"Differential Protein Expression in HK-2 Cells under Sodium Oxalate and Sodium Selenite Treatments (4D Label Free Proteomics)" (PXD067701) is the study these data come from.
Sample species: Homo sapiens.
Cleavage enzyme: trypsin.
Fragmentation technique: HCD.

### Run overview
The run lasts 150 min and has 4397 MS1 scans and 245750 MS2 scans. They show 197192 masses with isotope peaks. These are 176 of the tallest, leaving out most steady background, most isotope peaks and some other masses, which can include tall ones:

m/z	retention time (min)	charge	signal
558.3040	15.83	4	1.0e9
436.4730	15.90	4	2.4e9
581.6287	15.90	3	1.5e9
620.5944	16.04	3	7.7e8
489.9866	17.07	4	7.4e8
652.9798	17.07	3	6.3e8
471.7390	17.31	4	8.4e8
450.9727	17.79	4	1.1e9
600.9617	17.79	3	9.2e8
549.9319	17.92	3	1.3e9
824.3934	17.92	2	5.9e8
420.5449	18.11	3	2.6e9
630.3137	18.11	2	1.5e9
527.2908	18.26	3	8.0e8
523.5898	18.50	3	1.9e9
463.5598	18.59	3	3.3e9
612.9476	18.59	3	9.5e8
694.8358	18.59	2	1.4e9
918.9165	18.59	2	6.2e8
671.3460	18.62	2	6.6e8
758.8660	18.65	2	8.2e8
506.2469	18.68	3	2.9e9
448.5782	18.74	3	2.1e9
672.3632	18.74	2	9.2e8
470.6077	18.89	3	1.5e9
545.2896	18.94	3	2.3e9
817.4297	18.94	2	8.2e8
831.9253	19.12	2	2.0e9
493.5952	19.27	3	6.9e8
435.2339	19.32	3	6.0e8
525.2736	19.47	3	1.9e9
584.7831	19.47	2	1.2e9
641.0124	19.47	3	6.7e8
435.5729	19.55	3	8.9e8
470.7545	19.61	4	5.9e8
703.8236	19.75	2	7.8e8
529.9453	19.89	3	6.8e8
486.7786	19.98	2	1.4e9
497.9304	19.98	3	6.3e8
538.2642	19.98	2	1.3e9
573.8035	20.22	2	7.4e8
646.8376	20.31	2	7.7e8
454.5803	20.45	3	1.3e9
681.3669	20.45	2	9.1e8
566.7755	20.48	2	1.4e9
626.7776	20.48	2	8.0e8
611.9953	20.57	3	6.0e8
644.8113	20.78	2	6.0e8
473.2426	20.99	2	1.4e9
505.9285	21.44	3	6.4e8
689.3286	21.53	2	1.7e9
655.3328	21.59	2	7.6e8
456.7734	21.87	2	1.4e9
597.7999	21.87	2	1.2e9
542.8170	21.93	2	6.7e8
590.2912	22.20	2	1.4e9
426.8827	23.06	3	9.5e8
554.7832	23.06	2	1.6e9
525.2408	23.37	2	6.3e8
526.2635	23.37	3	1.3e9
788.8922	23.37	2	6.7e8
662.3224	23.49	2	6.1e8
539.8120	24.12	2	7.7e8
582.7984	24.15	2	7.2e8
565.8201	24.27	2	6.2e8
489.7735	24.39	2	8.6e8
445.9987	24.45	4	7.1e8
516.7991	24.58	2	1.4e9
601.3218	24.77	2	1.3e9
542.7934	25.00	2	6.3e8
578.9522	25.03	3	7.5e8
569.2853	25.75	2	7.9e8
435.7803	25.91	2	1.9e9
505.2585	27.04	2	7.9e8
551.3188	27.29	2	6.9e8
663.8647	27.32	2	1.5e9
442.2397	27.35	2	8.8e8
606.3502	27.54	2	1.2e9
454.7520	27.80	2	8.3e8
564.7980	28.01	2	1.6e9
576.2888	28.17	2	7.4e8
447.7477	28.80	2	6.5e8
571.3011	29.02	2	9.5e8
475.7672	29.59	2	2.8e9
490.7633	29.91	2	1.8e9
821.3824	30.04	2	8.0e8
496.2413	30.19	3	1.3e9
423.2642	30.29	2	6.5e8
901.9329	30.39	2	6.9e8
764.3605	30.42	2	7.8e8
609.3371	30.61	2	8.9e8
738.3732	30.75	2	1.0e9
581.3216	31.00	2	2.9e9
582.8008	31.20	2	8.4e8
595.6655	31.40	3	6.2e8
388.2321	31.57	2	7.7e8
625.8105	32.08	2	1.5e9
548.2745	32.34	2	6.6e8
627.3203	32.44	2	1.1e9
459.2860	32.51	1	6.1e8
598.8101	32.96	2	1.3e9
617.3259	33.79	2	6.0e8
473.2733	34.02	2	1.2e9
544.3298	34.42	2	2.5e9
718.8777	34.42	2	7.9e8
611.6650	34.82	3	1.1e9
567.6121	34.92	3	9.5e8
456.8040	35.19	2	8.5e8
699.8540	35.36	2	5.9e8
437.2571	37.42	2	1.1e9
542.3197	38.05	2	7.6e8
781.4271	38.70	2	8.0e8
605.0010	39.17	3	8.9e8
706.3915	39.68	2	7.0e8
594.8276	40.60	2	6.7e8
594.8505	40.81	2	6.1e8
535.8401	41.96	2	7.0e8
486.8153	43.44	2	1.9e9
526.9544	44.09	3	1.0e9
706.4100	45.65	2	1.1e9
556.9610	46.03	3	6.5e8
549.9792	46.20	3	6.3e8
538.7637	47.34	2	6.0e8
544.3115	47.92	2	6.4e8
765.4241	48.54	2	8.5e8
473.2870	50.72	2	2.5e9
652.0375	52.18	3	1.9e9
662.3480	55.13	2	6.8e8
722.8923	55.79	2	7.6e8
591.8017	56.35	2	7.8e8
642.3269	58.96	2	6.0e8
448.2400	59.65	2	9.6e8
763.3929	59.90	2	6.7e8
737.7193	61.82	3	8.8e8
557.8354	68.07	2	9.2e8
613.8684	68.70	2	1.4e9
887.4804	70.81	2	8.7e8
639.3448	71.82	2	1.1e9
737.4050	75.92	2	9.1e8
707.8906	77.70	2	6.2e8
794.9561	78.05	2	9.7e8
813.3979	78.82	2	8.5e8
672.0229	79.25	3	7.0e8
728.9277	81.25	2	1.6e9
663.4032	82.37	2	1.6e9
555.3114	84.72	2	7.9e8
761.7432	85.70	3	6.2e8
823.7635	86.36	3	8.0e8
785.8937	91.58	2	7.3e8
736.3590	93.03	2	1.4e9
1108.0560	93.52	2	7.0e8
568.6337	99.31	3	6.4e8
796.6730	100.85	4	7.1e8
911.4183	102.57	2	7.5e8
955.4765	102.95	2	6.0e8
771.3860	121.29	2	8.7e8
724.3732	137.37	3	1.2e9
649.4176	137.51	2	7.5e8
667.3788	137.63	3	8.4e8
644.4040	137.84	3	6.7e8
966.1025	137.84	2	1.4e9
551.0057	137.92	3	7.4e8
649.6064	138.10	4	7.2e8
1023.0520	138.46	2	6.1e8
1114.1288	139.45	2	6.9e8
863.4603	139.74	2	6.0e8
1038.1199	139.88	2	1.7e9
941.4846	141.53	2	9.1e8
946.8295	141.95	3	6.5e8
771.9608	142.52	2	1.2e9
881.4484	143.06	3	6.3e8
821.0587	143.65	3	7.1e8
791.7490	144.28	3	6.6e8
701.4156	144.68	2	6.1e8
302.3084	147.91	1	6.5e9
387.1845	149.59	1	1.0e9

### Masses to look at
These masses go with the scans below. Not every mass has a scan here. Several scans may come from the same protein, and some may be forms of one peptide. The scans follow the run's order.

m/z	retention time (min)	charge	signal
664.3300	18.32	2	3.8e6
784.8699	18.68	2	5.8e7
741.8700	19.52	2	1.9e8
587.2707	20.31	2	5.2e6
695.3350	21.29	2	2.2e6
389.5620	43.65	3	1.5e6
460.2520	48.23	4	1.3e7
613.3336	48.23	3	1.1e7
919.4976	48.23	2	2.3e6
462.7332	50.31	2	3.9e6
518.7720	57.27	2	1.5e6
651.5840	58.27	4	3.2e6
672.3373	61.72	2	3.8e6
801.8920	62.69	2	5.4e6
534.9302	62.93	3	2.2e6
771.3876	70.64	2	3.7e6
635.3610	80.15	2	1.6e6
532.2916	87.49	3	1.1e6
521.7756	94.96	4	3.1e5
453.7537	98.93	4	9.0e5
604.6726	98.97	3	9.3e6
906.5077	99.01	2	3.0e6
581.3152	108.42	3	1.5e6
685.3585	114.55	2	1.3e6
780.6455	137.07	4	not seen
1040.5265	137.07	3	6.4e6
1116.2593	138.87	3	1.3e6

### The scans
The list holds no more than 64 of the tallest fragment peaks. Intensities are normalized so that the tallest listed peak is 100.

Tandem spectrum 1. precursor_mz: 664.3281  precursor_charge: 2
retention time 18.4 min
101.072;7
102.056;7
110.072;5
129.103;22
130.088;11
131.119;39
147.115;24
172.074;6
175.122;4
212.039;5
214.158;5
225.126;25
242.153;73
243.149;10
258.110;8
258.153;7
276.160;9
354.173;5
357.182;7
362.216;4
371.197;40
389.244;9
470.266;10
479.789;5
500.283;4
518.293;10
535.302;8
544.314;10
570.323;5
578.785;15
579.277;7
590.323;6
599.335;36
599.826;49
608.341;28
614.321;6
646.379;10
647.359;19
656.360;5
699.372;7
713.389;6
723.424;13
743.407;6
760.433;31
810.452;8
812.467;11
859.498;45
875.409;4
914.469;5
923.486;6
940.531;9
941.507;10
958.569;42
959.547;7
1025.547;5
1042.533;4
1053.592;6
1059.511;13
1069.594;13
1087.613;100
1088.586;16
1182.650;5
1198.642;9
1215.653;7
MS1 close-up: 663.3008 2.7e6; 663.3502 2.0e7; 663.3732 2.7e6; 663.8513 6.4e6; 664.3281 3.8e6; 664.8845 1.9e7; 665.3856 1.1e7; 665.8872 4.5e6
Proposed peptide: [+42.0106]-MEGSASPPEKPR
Match probability: 60%
Close rivals: something unlisted 40%
From: Proton-coupled folate transporter (SLC46A1, Q96NT5), if the peptide is right
Peak identities: 102.056: imm. E, 175.122: y1, 362.216: y6(2+), 723.424: y6, 810.452: y7, 1025.547: y10

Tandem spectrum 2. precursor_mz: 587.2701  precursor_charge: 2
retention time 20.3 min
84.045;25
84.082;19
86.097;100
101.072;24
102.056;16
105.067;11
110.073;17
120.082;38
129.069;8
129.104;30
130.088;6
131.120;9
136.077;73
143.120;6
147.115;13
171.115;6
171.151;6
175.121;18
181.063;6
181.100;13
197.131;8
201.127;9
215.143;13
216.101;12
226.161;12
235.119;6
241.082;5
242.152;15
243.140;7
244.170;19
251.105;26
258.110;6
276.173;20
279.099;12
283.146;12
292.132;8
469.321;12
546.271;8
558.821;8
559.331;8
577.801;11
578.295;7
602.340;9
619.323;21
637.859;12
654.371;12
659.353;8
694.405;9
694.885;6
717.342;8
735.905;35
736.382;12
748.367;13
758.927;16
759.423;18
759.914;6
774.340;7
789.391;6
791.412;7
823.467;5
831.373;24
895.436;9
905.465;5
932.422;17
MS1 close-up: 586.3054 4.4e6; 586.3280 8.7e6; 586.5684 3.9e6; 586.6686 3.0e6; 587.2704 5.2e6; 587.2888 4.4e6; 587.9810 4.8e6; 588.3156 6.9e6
Proposed peptide: DYFEGATSQR
Match probability: 75%
Close rivals: something unlisted 25%
From: SR-related and CTD-associated factor 8 (SCAF8, Q9UPN6), if the peptide is right
Peak identities: 84.045: imm. E-H2O, 101.072: imm. Q, 102.056: imm. E, 120.082: imm. F, 136.077: imm. Y, 175.121: y1, 251.105: a2, 258.110: internal EGA, 279.099: b2, 619.323: y6, 748.367: y7, 895.436: y8

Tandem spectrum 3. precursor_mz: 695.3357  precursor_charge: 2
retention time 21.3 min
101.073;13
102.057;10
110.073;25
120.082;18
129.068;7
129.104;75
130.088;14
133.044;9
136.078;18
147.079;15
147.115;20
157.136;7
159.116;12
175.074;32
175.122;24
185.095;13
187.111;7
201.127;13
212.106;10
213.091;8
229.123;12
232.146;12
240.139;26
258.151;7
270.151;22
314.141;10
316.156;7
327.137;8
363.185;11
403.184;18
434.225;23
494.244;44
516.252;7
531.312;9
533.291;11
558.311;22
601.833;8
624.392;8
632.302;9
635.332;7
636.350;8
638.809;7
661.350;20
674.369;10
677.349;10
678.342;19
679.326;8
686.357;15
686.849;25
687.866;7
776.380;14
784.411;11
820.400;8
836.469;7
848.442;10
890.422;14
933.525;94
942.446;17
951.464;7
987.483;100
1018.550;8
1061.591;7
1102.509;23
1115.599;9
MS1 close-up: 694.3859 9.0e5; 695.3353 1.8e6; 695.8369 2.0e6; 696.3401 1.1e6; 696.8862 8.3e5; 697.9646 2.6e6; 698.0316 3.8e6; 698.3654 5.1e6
Proposed peptide: SSLDPNDQVAMGR
Match probability: 99%
From: Protein AATF (AATF, Q9NY61)
Peak identities: 101.073: imm. Q, 147.079: a2, 175.074: b2, 175.122: y1, 232.146: y2, 270.151: b3-H2O, 316.156: internal SLD, 327.137: internal DPN, 363.185: y3, 403.184: b4, 434.225: y4, 494.244: y9(2+), 533.291: y5, 661.350: y6, 776.380: y7, 890.422: y8, 987.483: y9, 1102.509: y10

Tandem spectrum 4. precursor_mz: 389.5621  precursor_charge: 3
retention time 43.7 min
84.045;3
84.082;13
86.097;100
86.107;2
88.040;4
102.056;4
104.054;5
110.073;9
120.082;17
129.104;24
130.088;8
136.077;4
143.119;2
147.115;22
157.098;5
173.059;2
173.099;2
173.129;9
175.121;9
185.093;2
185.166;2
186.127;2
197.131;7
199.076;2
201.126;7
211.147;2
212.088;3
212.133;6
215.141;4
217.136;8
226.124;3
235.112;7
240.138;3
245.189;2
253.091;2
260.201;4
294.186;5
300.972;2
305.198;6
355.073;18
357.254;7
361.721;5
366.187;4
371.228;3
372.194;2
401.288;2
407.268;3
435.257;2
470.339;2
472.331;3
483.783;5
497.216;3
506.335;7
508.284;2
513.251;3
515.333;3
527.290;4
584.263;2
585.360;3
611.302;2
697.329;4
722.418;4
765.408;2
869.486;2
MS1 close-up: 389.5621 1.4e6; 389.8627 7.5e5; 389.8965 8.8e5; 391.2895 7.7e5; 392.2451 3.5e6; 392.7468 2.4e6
Proposed peptide: ISPFHDIPLK
Match probability: 99%
From: Inorganic pyrophosphatase 2, mitochondrial (PPA2, Q9H2U2)
Peak identities: 84.082: imm. K-NH3, 86.097: imm. L/I, 88.040: imm. D, 110.073: imm. H, 120.082: imm. F, 129.104: y1-H2O, 130.088: y1-NH3, 147.115: y1, 157.098: internal SP-CO, 173.129: a2, 185.093: internal SP, 201.126: b2, 211.147: internal IP, 260.201: y2, 357.254: y3, 361.721: y6(2+), 435.257: y7(2+), 470.339: y4, 483.783: y8(2+), 497.216: internal PFHD, 513.251: internal FHDI, 527.290: y9(2+), 585.360: y5, 697.329: b6, 722.418: y6, 869.486: y7

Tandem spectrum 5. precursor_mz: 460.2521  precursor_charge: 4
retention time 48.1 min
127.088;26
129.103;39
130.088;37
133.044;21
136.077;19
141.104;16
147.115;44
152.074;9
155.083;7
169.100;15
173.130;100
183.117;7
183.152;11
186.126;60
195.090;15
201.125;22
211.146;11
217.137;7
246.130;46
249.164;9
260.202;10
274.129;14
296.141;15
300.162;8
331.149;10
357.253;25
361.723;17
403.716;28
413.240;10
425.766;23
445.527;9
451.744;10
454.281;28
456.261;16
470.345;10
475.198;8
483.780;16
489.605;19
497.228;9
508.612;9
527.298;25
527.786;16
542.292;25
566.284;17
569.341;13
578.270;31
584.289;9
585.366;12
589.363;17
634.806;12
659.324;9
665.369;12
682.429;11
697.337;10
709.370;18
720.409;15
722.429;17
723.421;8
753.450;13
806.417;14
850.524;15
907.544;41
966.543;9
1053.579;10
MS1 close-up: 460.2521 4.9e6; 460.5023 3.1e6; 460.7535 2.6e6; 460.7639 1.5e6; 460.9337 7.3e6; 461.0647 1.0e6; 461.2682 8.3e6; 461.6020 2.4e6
Relative to scan 4, this peptide measures about 671.31 Da heavier. Recurring here: scan 4's y2, y3, y4, y5, y6, y6(2+), y8(2+) and y9(2+).
Proposed peptide: NVTGHYISPFHDIPLK
Match probability: 99%
From: Inorganic pyrophosphatase 2, mitochondrial (PPA2, Q9H2U2)
Peak identities: 129.103: y1-H2O, 130.088: y1-NH3, 136.077: imm. Y, 147.115: y1, 186.126: a2, 260.202: y2, 296.141: internal TGH, 357.253: y3, 361.723: y6(2+), 470.345: y4, 483.780: y8(2+), 489.605: y12(3+), 508.612: y13(3+), 527.298: y9(2+), 542.292: y14(3+), 585.366: y5, 665.369: y11(2+), 722.429: y6, 966.543: y8, 1053.579: y9

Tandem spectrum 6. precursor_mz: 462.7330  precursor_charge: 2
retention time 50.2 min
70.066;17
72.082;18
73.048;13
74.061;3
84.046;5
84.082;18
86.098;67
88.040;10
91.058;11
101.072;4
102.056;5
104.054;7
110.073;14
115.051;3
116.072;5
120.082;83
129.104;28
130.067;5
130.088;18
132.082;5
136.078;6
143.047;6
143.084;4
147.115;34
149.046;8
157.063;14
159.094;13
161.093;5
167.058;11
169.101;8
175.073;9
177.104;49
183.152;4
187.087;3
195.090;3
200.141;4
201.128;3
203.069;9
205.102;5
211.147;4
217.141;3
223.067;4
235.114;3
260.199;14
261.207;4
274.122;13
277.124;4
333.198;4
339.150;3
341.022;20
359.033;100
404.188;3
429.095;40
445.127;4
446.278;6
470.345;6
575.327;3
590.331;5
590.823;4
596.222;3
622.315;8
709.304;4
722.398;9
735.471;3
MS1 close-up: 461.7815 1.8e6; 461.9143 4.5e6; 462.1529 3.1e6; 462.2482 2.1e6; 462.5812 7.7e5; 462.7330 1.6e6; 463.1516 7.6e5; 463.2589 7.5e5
Proposed peptide: SDFEWLK
Match probability: 80%
Close rivals: something unlisted 20%
From: Sorting nexin-12 (SNX12, Q9UMY4), if the peptide is right
Peak identities: 84.046: imm. E-H2O, 84.082: imm. K-NH3, 86.098: imm. L/I, 88.040: imm. D, 102.056: imm. E, 120.082: imm. F, 129.104: y1-H2O, 130.088: y1-NH3, 147.115: y1, 159.094: imm. W, 175.073: a2, 203.069: b2, 260.199: y2, 446.278: y3, 575.327: y4, 722.398: y5

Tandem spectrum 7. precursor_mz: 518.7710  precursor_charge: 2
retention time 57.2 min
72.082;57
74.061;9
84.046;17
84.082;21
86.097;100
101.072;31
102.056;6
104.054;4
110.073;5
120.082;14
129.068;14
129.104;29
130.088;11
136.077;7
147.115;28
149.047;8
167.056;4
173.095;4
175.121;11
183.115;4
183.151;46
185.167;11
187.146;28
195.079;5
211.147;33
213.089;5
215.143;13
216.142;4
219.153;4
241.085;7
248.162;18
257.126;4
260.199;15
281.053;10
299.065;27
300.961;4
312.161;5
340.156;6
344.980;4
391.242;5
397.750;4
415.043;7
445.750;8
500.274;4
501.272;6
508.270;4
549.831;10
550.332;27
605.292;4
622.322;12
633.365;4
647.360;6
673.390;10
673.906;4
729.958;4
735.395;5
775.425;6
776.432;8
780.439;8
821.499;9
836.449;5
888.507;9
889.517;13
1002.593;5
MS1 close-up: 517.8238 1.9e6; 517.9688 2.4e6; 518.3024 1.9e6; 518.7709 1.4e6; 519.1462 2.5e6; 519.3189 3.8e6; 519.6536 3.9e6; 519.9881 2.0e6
Proposed peptide: EATLNWFR
Match probability: 85%
Close rivals: something unlisted 15%
From: Inorganic pyrophosphatase 2, mitochondrial (PPA2, Q9H2U2)
Peak identities: 74.061: imm. T, 84.046: imm. E-H2O, 86.097: imm. L/I, 102.056: a1, 120.082: imm. F, 173.095: a2, 175.121: y1, 508.270: y3, 605.292: y4-NH3, 622.322: y4, 735.395: y5, 836.449: y6

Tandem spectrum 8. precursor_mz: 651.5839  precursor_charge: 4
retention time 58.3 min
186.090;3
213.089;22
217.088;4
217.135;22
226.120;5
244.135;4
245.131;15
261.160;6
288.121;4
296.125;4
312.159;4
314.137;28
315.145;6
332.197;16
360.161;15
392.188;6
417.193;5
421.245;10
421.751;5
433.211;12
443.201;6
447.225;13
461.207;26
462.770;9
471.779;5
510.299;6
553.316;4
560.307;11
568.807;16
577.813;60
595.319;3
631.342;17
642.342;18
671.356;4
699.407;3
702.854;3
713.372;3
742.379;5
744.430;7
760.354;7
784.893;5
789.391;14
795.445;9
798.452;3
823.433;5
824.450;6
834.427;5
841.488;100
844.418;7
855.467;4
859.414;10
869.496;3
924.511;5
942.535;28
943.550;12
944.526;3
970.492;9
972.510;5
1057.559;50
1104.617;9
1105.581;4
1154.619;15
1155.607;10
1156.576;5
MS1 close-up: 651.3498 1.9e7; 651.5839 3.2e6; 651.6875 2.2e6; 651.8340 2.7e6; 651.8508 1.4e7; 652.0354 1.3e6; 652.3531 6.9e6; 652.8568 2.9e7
Proposed peptide: ERPGLIEFEEC[+57.0215]DTASAVEGIKPR
Match probability: 55%
Close rivals: something unlisted 45%
From: F-BAR domain only protein 2 (FCHO2, Q0JRZ9), if the peptide is right
Peak identities: 553.316: b5, 699.407: y6, 795.445: b7, 924.511: b8-H2O

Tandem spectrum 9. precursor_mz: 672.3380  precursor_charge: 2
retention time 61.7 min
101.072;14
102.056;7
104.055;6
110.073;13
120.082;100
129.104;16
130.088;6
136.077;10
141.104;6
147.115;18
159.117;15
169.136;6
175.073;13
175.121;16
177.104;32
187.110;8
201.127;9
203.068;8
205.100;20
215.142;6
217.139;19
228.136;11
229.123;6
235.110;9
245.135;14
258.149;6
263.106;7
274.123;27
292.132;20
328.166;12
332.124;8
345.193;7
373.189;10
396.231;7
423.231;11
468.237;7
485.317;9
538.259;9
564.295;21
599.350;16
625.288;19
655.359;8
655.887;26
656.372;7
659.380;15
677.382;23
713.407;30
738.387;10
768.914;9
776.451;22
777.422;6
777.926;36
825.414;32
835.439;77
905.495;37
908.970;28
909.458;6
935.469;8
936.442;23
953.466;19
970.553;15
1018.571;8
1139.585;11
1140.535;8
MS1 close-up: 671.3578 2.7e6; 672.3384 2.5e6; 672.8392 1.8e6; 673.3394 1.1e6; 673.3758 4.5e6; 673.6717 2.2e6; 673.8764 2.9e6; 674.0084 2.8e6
Proposed peptide: GFSVQSISDFEK
Match probability: 99%
From: Protein AATF (AATF, Q9NY61)
Peak identities: 101.072: imm. Q, 102.056: imm. E, 120.082: imm. F, 129.104: y1-H2O, 130.088: y1-NH3, 147.115: y1, 177.104: a2, 205.100: b2, 258.149: y2-H2O, 274.123: b3-H2O, 292.132: b3, 373.189: b4-H2O, 423.231: y3, 468.237: y8-H2O(2+), 538.259: y4, 625.288: y5, 738.387: y6, 825.414: y7, 935.469: y8-H2O, 936.442: y8-NH3, 953.466: y8, 1139.585: y10

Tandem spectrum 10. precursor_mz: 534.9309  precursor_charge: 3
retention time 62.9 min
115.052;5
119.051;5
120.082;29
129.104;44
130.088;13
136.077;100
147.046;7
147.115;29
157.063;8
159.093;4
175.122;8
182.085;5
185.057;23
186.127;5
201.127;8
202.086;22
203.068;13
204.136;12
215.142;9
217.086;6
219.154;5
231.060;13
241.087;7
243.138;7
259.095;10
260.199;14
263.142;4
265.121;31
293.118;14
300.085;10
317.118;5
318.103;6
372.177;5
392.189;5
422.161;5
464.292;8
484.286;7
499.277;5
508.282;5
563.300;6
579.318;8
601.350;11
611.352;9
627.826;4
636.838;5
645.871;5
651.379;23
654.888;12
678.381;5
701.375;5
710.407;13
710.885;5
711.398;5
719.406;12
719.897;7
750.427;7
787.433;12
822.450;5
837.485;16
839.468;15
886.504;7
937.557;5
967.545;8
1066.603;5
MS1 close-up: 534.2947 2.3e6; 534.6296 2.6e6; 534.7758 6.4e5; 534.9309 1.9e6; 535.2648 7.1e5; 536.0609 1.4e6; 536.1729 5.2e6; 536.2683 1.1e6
Proposed peptide: SNEEEQVWHFLGK
Match probability: 99%
From: Inorganic pyrophosphatase 2, mitochondrial (PPA2, Q9H2U2)
Peak identities: 120.082: imm. F, 129.104: y1-H2O, 130.088: y1-NH3, 147.115: y1, 159.093: imm. W, 185.057: b2-NH3, 186.127: y2-H2O, 202.086: b2, 204.136: y2, 464.292: y4, 499.277: y8-NH3(2+), 563.300: y9-H2O(2+), 601.350: y5, 627.826: y10-H2O(2+), 787.433: y6, 886.504: y7

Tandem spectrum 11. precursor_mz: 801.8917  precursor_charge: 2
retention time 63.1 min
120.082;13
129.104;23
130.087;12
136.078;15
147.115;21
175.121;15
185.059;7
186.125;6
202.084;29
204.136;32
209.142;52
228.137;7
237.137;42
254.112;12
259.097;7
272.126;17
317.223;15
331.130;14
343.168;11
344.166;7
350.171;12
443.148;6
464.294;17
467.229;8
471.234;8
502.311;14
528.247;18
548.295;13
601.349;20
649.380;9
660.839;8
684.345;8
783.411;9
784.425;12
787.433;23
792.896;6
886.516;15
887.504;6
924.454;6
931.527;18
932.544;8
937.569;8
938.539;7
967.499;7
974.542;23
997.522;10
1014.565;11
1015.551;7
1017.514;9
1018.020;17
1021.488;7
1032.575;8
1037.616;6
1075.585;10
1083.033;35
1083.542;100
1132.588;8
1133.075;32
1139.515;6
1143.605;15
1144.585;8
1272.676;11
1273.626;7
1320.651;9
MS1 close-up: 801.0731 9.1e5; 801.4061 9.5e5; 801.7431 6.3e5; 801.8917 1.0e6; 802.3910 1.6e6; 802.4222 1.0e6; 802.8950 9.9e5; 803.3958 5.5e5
The same neutral mass as scan 10, in a different charge state and at about the same time. Shared peaks include scan 10's b2, y1, y2, y4, y5, y6 and y7.
Proposed peptide: SNEEEQVWHFLGK
Match probability: 99%
From: Inorganic pyrophosphatase 2, mitochondrial (PPA2, Q9H2U2)
Peak identities: 120.082: imm. F, 129.104: y1-H2O, 130.087: y1-NH3, 147.115: y1, 185.059: b2-NH3, 186.125: y2-H2O, 202.084: b2, 204.136: y2, 317.223: y3, 331.130: b3, 443.148: b4-NH3, 464.294: y4, 601.349: y5, 787.433: y6, 792.896: precursor-H2O(2+), 886.516: y7, 1014.565: y8, 1143.605: y9

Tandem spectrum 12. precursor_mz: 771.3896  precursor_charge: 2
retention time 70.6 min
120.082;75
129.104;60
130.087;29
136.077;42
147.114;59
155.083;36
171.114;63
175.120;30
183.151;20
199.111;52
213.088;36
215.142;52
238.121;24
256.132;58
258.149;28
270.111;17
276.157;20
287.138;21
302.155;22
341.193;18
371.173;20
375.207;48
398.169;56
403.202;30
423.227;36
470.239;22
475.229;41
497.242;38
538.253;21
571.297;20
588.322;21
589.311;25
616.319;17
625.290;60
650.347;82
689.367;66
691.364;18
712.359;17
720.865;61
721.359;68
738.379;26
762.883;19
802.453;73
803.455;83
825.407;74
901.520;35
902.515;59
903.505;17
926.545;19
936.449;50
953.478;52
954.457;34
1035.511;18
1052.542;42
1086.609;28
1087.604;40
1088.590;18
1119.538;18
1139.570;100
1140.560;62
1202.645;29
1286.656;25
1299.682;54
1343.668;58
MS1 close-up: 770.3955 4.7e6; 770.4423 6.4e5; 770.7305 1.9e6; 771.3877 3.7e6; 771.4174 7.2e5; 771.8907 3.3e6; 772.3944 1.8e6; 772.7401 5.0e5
Relative to scan 9, this peptide measures about 198.10 Da heavier. Recurring here: scan 9's y1, y3, y4, y5, y6, y7, y8 and y10. Shifted by that mass: that scan's b2 to 403.202 (b4 here).
Proposed peptide: TPGFSVQSISDFEK
Match probability: 99%
From: Protein AATF (AATF, Q9NY61)
Peak identities: 120.082: imm. F, 129.104: y1-H2O, 130.087: y1-NH3, 147.114: y1, 171.114: a2, 199.111: b2, 238.121: b3-H2O, 256.132: b3, 258.149: y2-H2O, 276.157: y2, 302.155: internal PGF, 375.207: a4, 403.202: b4, 423.227: y3, 538.253: y4, 571.297: b6-H2O, 589.311: b6, 616.319: internal PGFSVQ, 625.290: y5, 712.359: y13-NH3(2+), 720.865: y13(2+), 721.359: y6-NH3, 738.379: y6, 762.883: precursor-NH3(2+), 825.407: y7, 936.449: y8-NH3, 953.478: y8, 1035.511: y9-NH3, 1052.542: y9, 1119.538: b11, 1139.570: y10, 1286.656: y11, 1343.668: y12

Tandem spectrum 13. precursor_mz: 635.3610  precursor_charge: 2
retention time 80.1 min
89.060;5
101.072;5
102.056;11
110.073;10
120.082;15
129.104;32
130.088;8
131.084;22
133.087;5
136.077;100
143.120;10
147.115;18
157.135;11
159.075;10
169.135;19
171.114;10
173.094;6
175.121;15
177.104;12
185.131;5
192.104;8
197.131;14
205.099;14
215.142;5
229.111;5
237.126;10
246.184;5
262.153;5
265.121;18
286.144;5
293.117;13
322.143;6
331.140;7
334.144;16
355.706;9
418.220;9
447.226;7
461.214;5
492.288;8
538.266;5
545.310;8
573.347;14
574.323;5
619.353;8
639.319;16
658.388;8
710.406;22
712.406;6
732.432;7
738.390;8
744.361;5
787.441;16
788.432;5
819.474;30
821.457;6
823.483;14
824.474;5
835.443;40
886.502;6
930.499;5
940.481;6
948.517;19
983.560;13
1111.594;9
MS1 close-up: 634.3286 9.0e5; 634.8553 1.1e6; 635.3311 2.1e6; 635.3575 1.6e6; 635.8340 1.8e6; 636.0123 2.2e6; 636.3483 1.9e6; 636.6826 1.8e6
Proposed peptide: GFEIIHGLLDR
Match probability: 99%
From: Phenylalanine--tRNA ligase beta subunit (FARSB, Q9NSD9)
Peak identities: 102.056: imm. E, 110.073: imm. H, 120.082: imm. F, 175.121: y1, 177.104: a2, 205.099: b2, 334.144: b3, 355.706: y6(2+), 447.226: b4, 573.347: y5, 710.406: y6, 823.483: y7

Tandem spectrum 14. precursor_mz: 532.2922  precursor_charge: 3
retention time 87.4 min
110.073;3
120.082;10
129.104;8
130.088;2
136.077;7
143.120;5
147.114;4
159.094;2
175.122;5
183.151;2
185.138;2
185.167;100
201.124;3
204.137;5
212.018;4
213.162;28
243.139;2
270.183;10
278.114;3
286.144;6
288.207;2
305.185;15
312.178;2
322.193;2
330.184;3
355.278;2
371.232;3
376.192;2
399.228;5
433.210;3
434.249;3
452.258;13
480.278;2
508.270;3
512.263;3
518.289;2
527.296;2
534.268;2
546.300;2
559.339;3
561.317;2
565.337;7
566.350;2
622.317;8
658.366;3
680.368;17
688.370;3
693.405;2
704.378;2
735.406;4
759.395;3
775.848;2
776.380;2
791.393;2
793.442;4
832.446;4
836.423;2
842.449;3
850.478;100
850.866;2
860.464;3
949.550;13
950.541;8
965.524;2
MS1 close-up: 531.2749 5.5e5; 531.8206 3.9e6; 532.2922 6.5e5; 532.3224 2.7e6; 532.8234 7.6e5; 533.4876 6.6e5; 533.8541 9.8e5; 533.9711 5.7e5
Against scan 7, this peptide measures about 558.33 Da heavier. Shared peaks include that scan's y1, y3, y4 and y5.
Proposed peptide: KPGYLEATLNWFR
Match probability: 90%
From: Inorganic pyrophosphatase 2, mitochondrial (PPA2, Q9H2U2)
Peak identities: 120.082: imm. F, 136.077: imm. Y, 159.094: imm. W, 175.122: y1, 322.193: y2, 508.270: y3, 559.339: b5, 622.317: y4, 688.370: b6, 735.406: y5, 759.395: b7, 842.449: b8-H2O, 860.464: b8

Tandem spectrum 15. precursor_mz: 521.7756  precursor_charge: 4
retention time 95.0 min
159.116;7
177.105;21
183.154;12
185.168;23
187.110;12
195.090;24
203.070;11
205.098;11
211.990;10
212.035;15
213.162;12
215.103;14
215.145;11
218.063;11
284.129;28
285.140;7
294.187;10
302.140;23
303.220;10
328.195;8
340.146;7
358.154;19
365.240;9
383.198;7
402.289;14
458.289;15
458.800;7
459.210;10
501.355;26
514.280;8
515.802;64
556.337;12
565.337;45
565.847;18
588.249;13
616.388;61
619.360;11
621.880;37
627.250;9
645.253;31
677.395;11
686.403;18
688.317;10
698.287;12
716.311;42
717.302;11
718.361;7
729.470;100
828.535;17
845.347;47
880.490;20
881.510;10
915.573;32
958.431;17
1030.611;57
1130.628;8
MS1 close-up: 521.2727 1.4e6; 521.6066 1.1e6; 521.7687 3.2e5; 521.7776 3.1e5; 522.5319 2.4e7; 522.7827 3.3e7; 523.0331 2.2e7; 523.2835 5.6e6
Proposed peptide: unidentified

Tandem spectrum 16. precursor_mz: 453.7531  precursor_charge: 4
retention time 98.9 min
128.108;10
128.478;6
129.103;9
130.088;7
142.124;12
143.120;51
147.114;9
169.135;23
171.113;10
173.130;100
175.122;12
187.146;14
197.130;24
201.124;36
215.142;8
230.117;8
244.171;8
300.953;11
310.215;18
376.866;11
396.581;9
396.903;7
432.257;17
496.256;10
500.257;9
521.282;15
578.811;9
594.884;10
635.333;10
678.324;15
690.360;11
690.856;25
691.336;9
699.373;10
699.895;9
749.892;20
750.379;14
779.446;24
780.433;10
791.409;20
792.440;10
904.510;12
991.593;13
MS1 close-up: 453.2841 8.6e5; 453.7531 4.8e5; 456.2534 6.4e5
Proposed peptide: SILTQIDHILMDKER
Match probability: 99%
From: Protein AATF (AATF, Q9NY61)
Peak identities: 173.130: a2, 175.122: y1, 201.124: b2, 432.257: y3, 500.257: y12(3+), 521.282: y8(2+), 635.333: y10(2+), 678.324: y5, 690.360: y11-H2O(2+), 690.856: b12(2+), 699.373: y11(2+), 749.892: y12(2+), 791.409: y6

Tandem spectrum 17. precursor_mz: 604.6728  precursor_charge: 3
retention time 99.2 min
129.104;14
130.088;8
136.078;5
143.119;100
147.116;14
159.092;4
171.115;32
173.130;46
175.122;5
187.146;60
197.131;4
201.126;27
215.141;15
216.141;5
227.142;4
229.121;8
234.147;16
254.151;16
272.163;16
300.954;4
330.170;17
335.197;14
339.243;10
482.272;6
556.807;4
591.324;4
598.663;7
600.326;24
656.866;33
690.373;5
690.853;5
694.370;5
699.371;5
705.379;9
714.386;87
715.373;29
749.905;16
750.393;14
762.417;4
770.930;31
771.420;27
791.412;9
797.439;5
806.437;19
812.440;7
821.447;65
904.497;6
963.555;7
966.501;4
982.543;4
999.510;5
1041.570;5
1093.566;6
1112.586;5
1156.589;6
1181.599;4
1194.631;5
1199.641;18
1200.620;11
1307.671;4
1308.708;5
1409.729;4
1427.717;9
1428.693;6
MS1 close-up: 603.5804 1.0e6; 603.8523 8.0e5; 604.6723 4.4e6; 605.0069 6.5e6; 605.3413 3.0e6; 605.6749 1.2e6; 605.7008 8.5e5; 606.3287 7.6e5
Same neutral mass as scan 16, at another charge and at about the same time. Shared peaks include scan 16's b2, b12(2+), y1, y6, y11(2+) and y12(2+).
Proposed peptide: SILTQIDHILMDKER
Match probability: 99%
From: Protein AATF (AATF, Q9NY61)
Peak identities: 173.130: a2, 175.122: y1, 201.126: b2, 598.663: precursor-H2O(3+), 690.373: y11-H2O(2+), 690.853: b12(2+), 699.371: y11(2+), 749.905: y12(2+), 771.420: b7, 791.412: y6, 797.439: y13-H2O(2+), 806.437: y13(2+), 904.497: y7, 1041.570: y8, 1156.589: y9

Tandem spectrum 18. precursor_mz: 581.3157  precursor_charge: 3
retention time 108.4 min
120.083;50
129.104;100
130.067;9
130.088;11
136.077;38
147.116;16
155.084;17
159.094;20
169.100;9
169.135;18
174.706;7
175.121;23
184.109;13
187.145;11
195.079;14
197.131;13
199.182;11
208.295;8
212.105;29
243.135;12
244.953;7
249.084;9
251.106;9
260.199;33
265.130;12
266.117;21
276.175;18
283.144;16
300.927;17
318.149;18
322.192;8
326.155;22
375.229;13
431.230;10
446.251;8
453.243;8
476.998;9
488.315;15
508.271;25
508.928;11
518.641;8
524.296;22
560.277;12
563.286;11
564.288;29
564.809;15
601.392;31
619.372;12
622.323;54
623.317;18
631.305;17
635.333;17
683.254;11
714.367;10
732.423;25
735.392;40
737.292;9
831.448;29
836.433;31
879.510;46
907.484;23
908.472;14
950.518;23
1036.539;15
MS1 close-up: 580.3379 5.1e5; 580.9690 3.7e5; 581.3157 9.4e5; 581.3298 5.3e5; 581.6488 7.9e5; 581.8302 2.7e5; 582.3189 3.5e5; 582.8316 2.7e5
Compared with scan 14, the neutral mass is about 147.07 Da heavier. Recurring here: scan 14's y1, y2, y3, y4 and y5.
Proposed peptide: FKPGYLEATLNWFR
Match probability: 99%
From: Inorganic pyrophosphatase 2, mitochondrial (PPA2, Q9H2U2)
Peak identities: 120.083: imm. F, 136.077: imm. Y, 159.094: imm. W, 175.121: y1, 276.175: b2, 318.149: internal PGY, 322.192: y2, 431.230: internal PGYL, 508.271: y3, 560.277: internal PGYLE, 622.323: y4, 735.392: y5, 836.433: y6, 907.484: y7, 1036.539: y8

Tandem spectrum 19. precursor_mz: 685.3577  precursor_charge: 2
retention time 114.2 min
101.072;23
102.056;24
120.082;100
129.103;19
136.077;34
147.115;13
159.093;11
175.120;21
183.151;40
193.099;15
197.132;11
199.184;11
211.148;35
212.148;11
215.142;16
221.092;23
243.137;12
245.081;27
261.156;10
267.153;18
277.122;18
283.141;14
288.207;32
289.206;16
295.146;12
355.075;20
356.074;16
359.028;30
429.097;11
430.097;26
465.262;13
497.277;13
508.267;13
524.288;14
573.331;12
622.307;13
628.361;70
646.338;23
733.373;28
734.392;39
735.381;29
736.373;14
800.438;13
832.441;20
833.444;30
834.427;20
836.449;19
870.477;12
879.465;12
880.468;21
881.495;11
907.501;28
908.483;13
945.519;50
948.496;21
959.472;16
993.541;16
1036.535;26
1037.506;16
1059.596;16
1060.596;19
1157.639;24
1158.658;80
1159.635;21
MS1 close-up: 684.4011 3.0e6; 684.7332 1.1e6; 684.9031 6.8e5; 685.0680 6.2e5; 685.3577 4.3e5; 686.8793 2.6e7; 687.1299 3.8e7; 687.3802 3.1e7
Against scan 14, this peptide measures about 225.15 Da lighter. Recurring here: that scan's y1, y3 and y4.
Proposed peptide: GYLEATLNWFR
Match probability: 85%
Close rivals: something unlisted 15%
From: Inorganic pyrophosphatase 2, mitochondrial (PPA2, Q9H2U2)
Peak identities: 102.056: imm. E, 120.082: imm. F, 136.077: imm. Y, 159.093: imm. W, 175.120: y1, 193.099: a2, 221.092: b2, 508.267: y3, 622.307: y4, 735.381: y5, 836.449: y6, 1036.535: y8

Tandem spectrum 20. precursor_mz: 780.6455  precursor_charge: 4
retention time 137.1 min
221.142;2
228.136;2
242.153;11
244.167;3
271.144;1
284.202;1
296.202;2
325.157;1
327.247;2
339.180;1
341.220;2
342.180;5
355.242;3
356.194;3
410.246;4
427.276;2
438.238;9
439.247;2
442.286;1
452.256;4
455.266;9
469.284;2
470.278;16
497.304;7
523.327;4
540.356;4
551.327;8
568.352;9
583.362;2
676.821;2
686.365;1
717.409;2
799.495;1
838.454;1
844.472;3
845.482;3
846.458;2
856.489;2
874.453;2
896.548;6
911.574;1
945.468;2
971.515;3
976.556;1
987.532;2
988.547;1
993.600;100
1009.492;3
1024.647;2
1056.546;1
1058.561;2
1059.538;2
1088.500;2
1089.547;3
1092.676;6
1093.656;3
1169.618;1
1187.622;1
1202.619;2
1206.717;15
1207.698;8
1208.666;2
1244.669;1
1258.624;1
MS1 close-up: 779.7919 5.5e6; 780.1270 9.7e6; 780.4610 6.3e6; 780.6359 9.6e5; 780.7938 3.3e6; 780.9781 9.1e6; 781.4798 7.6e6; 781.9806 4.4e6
Proposed peptide: ADIIHAC[+57.0215]DIVEDAAIAYGYNNIQMTLPK
Match probability: 60%
Close rivals: something unlisted 40%
From: Phenylalanine--tRNA ligase beta subunit (FARSB, Q9NSD9), if the peptide is right
Peak identities: 221.142: y4-NH3(2+), 244.167: y2, 676.821: b12(2+), 717.409: y6, 1009.492: b9, 1058.561: y9, 1088.500: b20(2+)
Likely interfering peptide: GALINVPPPFLGLPR/2 at m/z 780.98, with 242.153: b3, 469.284: b5, 568.352: b6, 799.495: y7, 896.548: y8, 993.600: y9, 1092.676: y10, 1206.717: y11

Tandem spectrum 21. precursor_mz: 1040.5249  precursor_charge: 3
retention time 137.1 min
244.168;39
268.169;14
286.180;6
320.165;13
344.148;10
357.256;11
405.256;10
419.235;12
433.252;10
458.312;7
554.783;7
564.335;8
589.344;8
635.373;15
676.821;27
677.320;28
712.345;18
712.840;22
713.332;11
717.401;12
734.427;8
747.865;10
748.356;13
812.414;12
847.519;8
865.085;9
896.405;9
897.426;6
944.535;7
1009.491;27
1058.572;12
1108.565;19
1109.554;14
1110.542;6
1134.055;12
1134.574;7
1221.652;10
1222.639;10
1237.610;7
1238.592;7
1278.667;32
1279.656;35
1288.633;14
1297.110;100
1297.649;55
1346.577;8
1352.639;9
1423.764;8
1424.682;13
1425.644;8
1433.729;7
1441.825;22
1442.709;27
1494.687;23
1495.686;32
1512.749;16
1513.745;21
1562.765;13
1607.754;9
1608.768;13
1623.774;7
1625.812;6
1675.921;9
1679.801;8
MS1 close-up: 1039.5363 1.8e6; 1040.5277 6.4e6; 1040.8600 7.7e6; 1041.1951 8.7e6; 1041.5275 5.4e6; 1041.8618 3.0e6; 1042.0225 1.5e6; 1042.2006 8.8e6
Proposed peptide: ADIIHAC[+57.0215]DIVEDAAIAYGYNNIQMTLPK
Match probability: 99%
From: Phenylalanine--tRNA ligase beta subunit (FARSB, Q9NSD9)
Peak identities: 244.168: y2, 344.148: internal VED, 357.256: y3, 419.235: internal AIAY, 554.783: b10(2+), 589.344: y5, 676.821: b12(2+), 677.320: b12(2+) isotope, 712.345: y12-H2O(2+), 712.840: y12-NH3(2+), 717.401: y6, 747.865: y13-H2O(2+), 748.356: y13-NH3(2+), 896.405: b8, 944.535: y8, 1009.491: b9, 1058.572: y9, 1108.565: b10, 1221.652: y10, 1237.610: b11, 1278.667: y11, 1352.639: b12, 1424.682: y12-NH3, 1494.687: b14, 1495.686: b14 isotope, 1512.749: y13, 1513.745: y13 isotope, 1607.754: b15, 1608.768: b15 isotope, 1625.812: y14

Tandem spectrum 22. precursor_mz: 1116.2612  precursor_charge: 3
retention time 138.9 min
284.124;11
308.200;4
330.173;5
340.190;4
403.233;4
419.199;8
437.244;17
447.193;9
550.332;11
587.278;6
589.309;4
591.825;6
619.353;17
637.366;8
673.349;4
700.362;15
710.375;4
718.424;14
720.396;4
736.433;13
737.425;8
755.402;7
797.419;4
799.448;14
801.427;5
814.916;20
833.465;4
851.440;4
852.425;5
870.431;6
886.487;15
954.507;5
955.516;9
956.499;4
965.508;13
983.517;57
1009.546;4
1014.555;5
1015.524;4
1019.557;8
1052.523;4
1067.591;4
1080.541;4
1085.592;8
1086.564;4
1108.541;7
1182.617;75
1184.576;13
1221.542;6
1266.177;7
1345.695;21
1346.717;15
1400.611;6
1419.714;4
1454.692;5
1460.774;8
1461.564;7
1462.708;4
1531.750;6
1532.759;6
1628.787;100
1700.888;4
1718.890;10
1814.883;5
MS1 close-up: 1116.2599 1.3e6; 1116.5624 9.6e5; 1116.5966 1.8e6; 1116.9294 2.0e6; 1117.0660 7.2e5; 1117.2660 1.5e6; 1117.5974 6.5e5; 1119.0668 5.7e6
Proposed peptide: LDDKDLPSVPPLELSVPADYPAQSPLWIDR
Match probability: 99%
From: Mediator of RNA polymerase II transcription subunit 15 (MED15, Q96RN5)
Peak identities: 284.124: internal PAD, 308.200: internal PPL, 340.190: internal PLE, 403.233: y3, 437.244: internal PPLE, 587.278: b5, 589.309: y4, 591.825: y10(2+), 673.349: y11(2+), 700.362: b6, 710.375: b13(2+), 797.419: b7, 799.448: y6, 801.427: b15-H2O(2+), 814.916: y14(2+), 851.440: b16-NH3(2+), 886.487: y7, 955.516: a9, 965.508: b9-H2O, 983.517: b9, 1014.555: y8, 1080.541: b10, 1085.592: y9, 1182.617: y10, 1345.695: y11, 1419.714: b13, 1531.750: y13, 1532.759: y13 isotope, 1628.787: y14, 1700.888: b16-H2O, 1718.890: b16, 1814.883: y16

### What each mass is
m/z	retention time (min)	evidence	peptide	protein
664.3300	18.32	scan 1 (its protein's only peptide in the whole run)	[+42.0106]-MEGSASPPEKPR (uncertain)	SLC46A1, if the peptide is right (rests on one peptide)
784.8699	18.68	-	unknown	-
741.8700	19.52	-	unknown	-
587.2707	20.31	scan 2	DYFEGATSQR (uncertain)	SCAF8, if the peptide is right
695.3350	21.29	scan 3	SSLDPNDQVAMGR	AATF
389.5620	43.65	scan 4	ISPFHDIPLK	PPA2
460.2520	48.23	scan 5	NVTGHYISPFHDIPLK	PPA2
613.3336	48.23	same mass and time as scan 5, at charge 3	NVTGHYISPFHDIPLK	PPA2
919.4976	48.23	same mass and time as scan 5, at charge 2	NVTGHYISPFHDIPLK	PPA2
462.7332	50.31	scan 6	SDFEWLK (uncertain)	SNX12, if the peptide is right
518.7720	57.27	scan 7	EATLNWFR	PPA2
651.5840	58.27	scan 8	ERPGLIEFEEC[+57.0215]DTASAVEGIKPR (uncertain)	FCHO2, if the peptide is right
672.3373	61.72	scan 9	GFSVQSISDFEK	AATF
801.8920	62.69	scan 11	SNEEEQVWHFLGK	PPA2
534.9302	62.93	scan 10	SNEEEQVWHFLGK	PPA2
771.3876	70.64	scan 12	TPGFSVQSISDFEK	AATF
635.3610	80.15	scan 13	GFEIIHGLLDR	FARSB
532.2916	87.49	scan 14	KPGYLEATLNWFR	PPA2
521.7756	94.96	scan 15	unknown	-
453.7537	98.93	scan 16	SILTQIDHILMDKER	AATF
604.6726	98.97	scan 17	SILTQIDHILMDKER	AATF
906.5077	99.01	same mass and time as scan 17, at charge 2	SILTQIDHILMDKER	AATF
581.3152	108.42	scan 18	FKPGYLEATLNWFR	PPA2
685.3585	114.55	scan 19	GYLEATLNWFR	PPA2
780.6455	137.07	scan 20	ADIIHAC[+57.0215]DIVEDAAIAYGYNNIQMTLPK (uncertain)	FARSB, if the peptide is right
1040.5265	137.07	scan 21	ADIIHAC[+57.0215]DIVEDAAIAYGYNNIQMTLPK	FARSB
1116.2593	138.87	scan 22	LDDKDLPSVPPLELSVPADYPAQSPLWIDR	MED15

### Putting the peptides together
- Scans 3, 9, 12, 16 and 17: 4 peptides of Protein AATF (AATF, Q9NY61). These scans cover residues 146-159, 391-405 and 477-489 of its 560 residues.
- Scans 4, 5, 7, 10, 11, 14, 18 and 19: 7 peptides of Inorganic pyrophosphatase 2, mitochondrial (PPA2, Q9H2U2). These scans cover residues 54-69, 226-239 and 322-334 of its 334 residues.
- Scans 13 and 21: 2 peptides of Phenylalanine--tRNA ligase beta subunit (FARSB, Q9NSD9). These scans cover residues 356-383 and 507-517 of its 589 residues. Scan 20 may belong here too.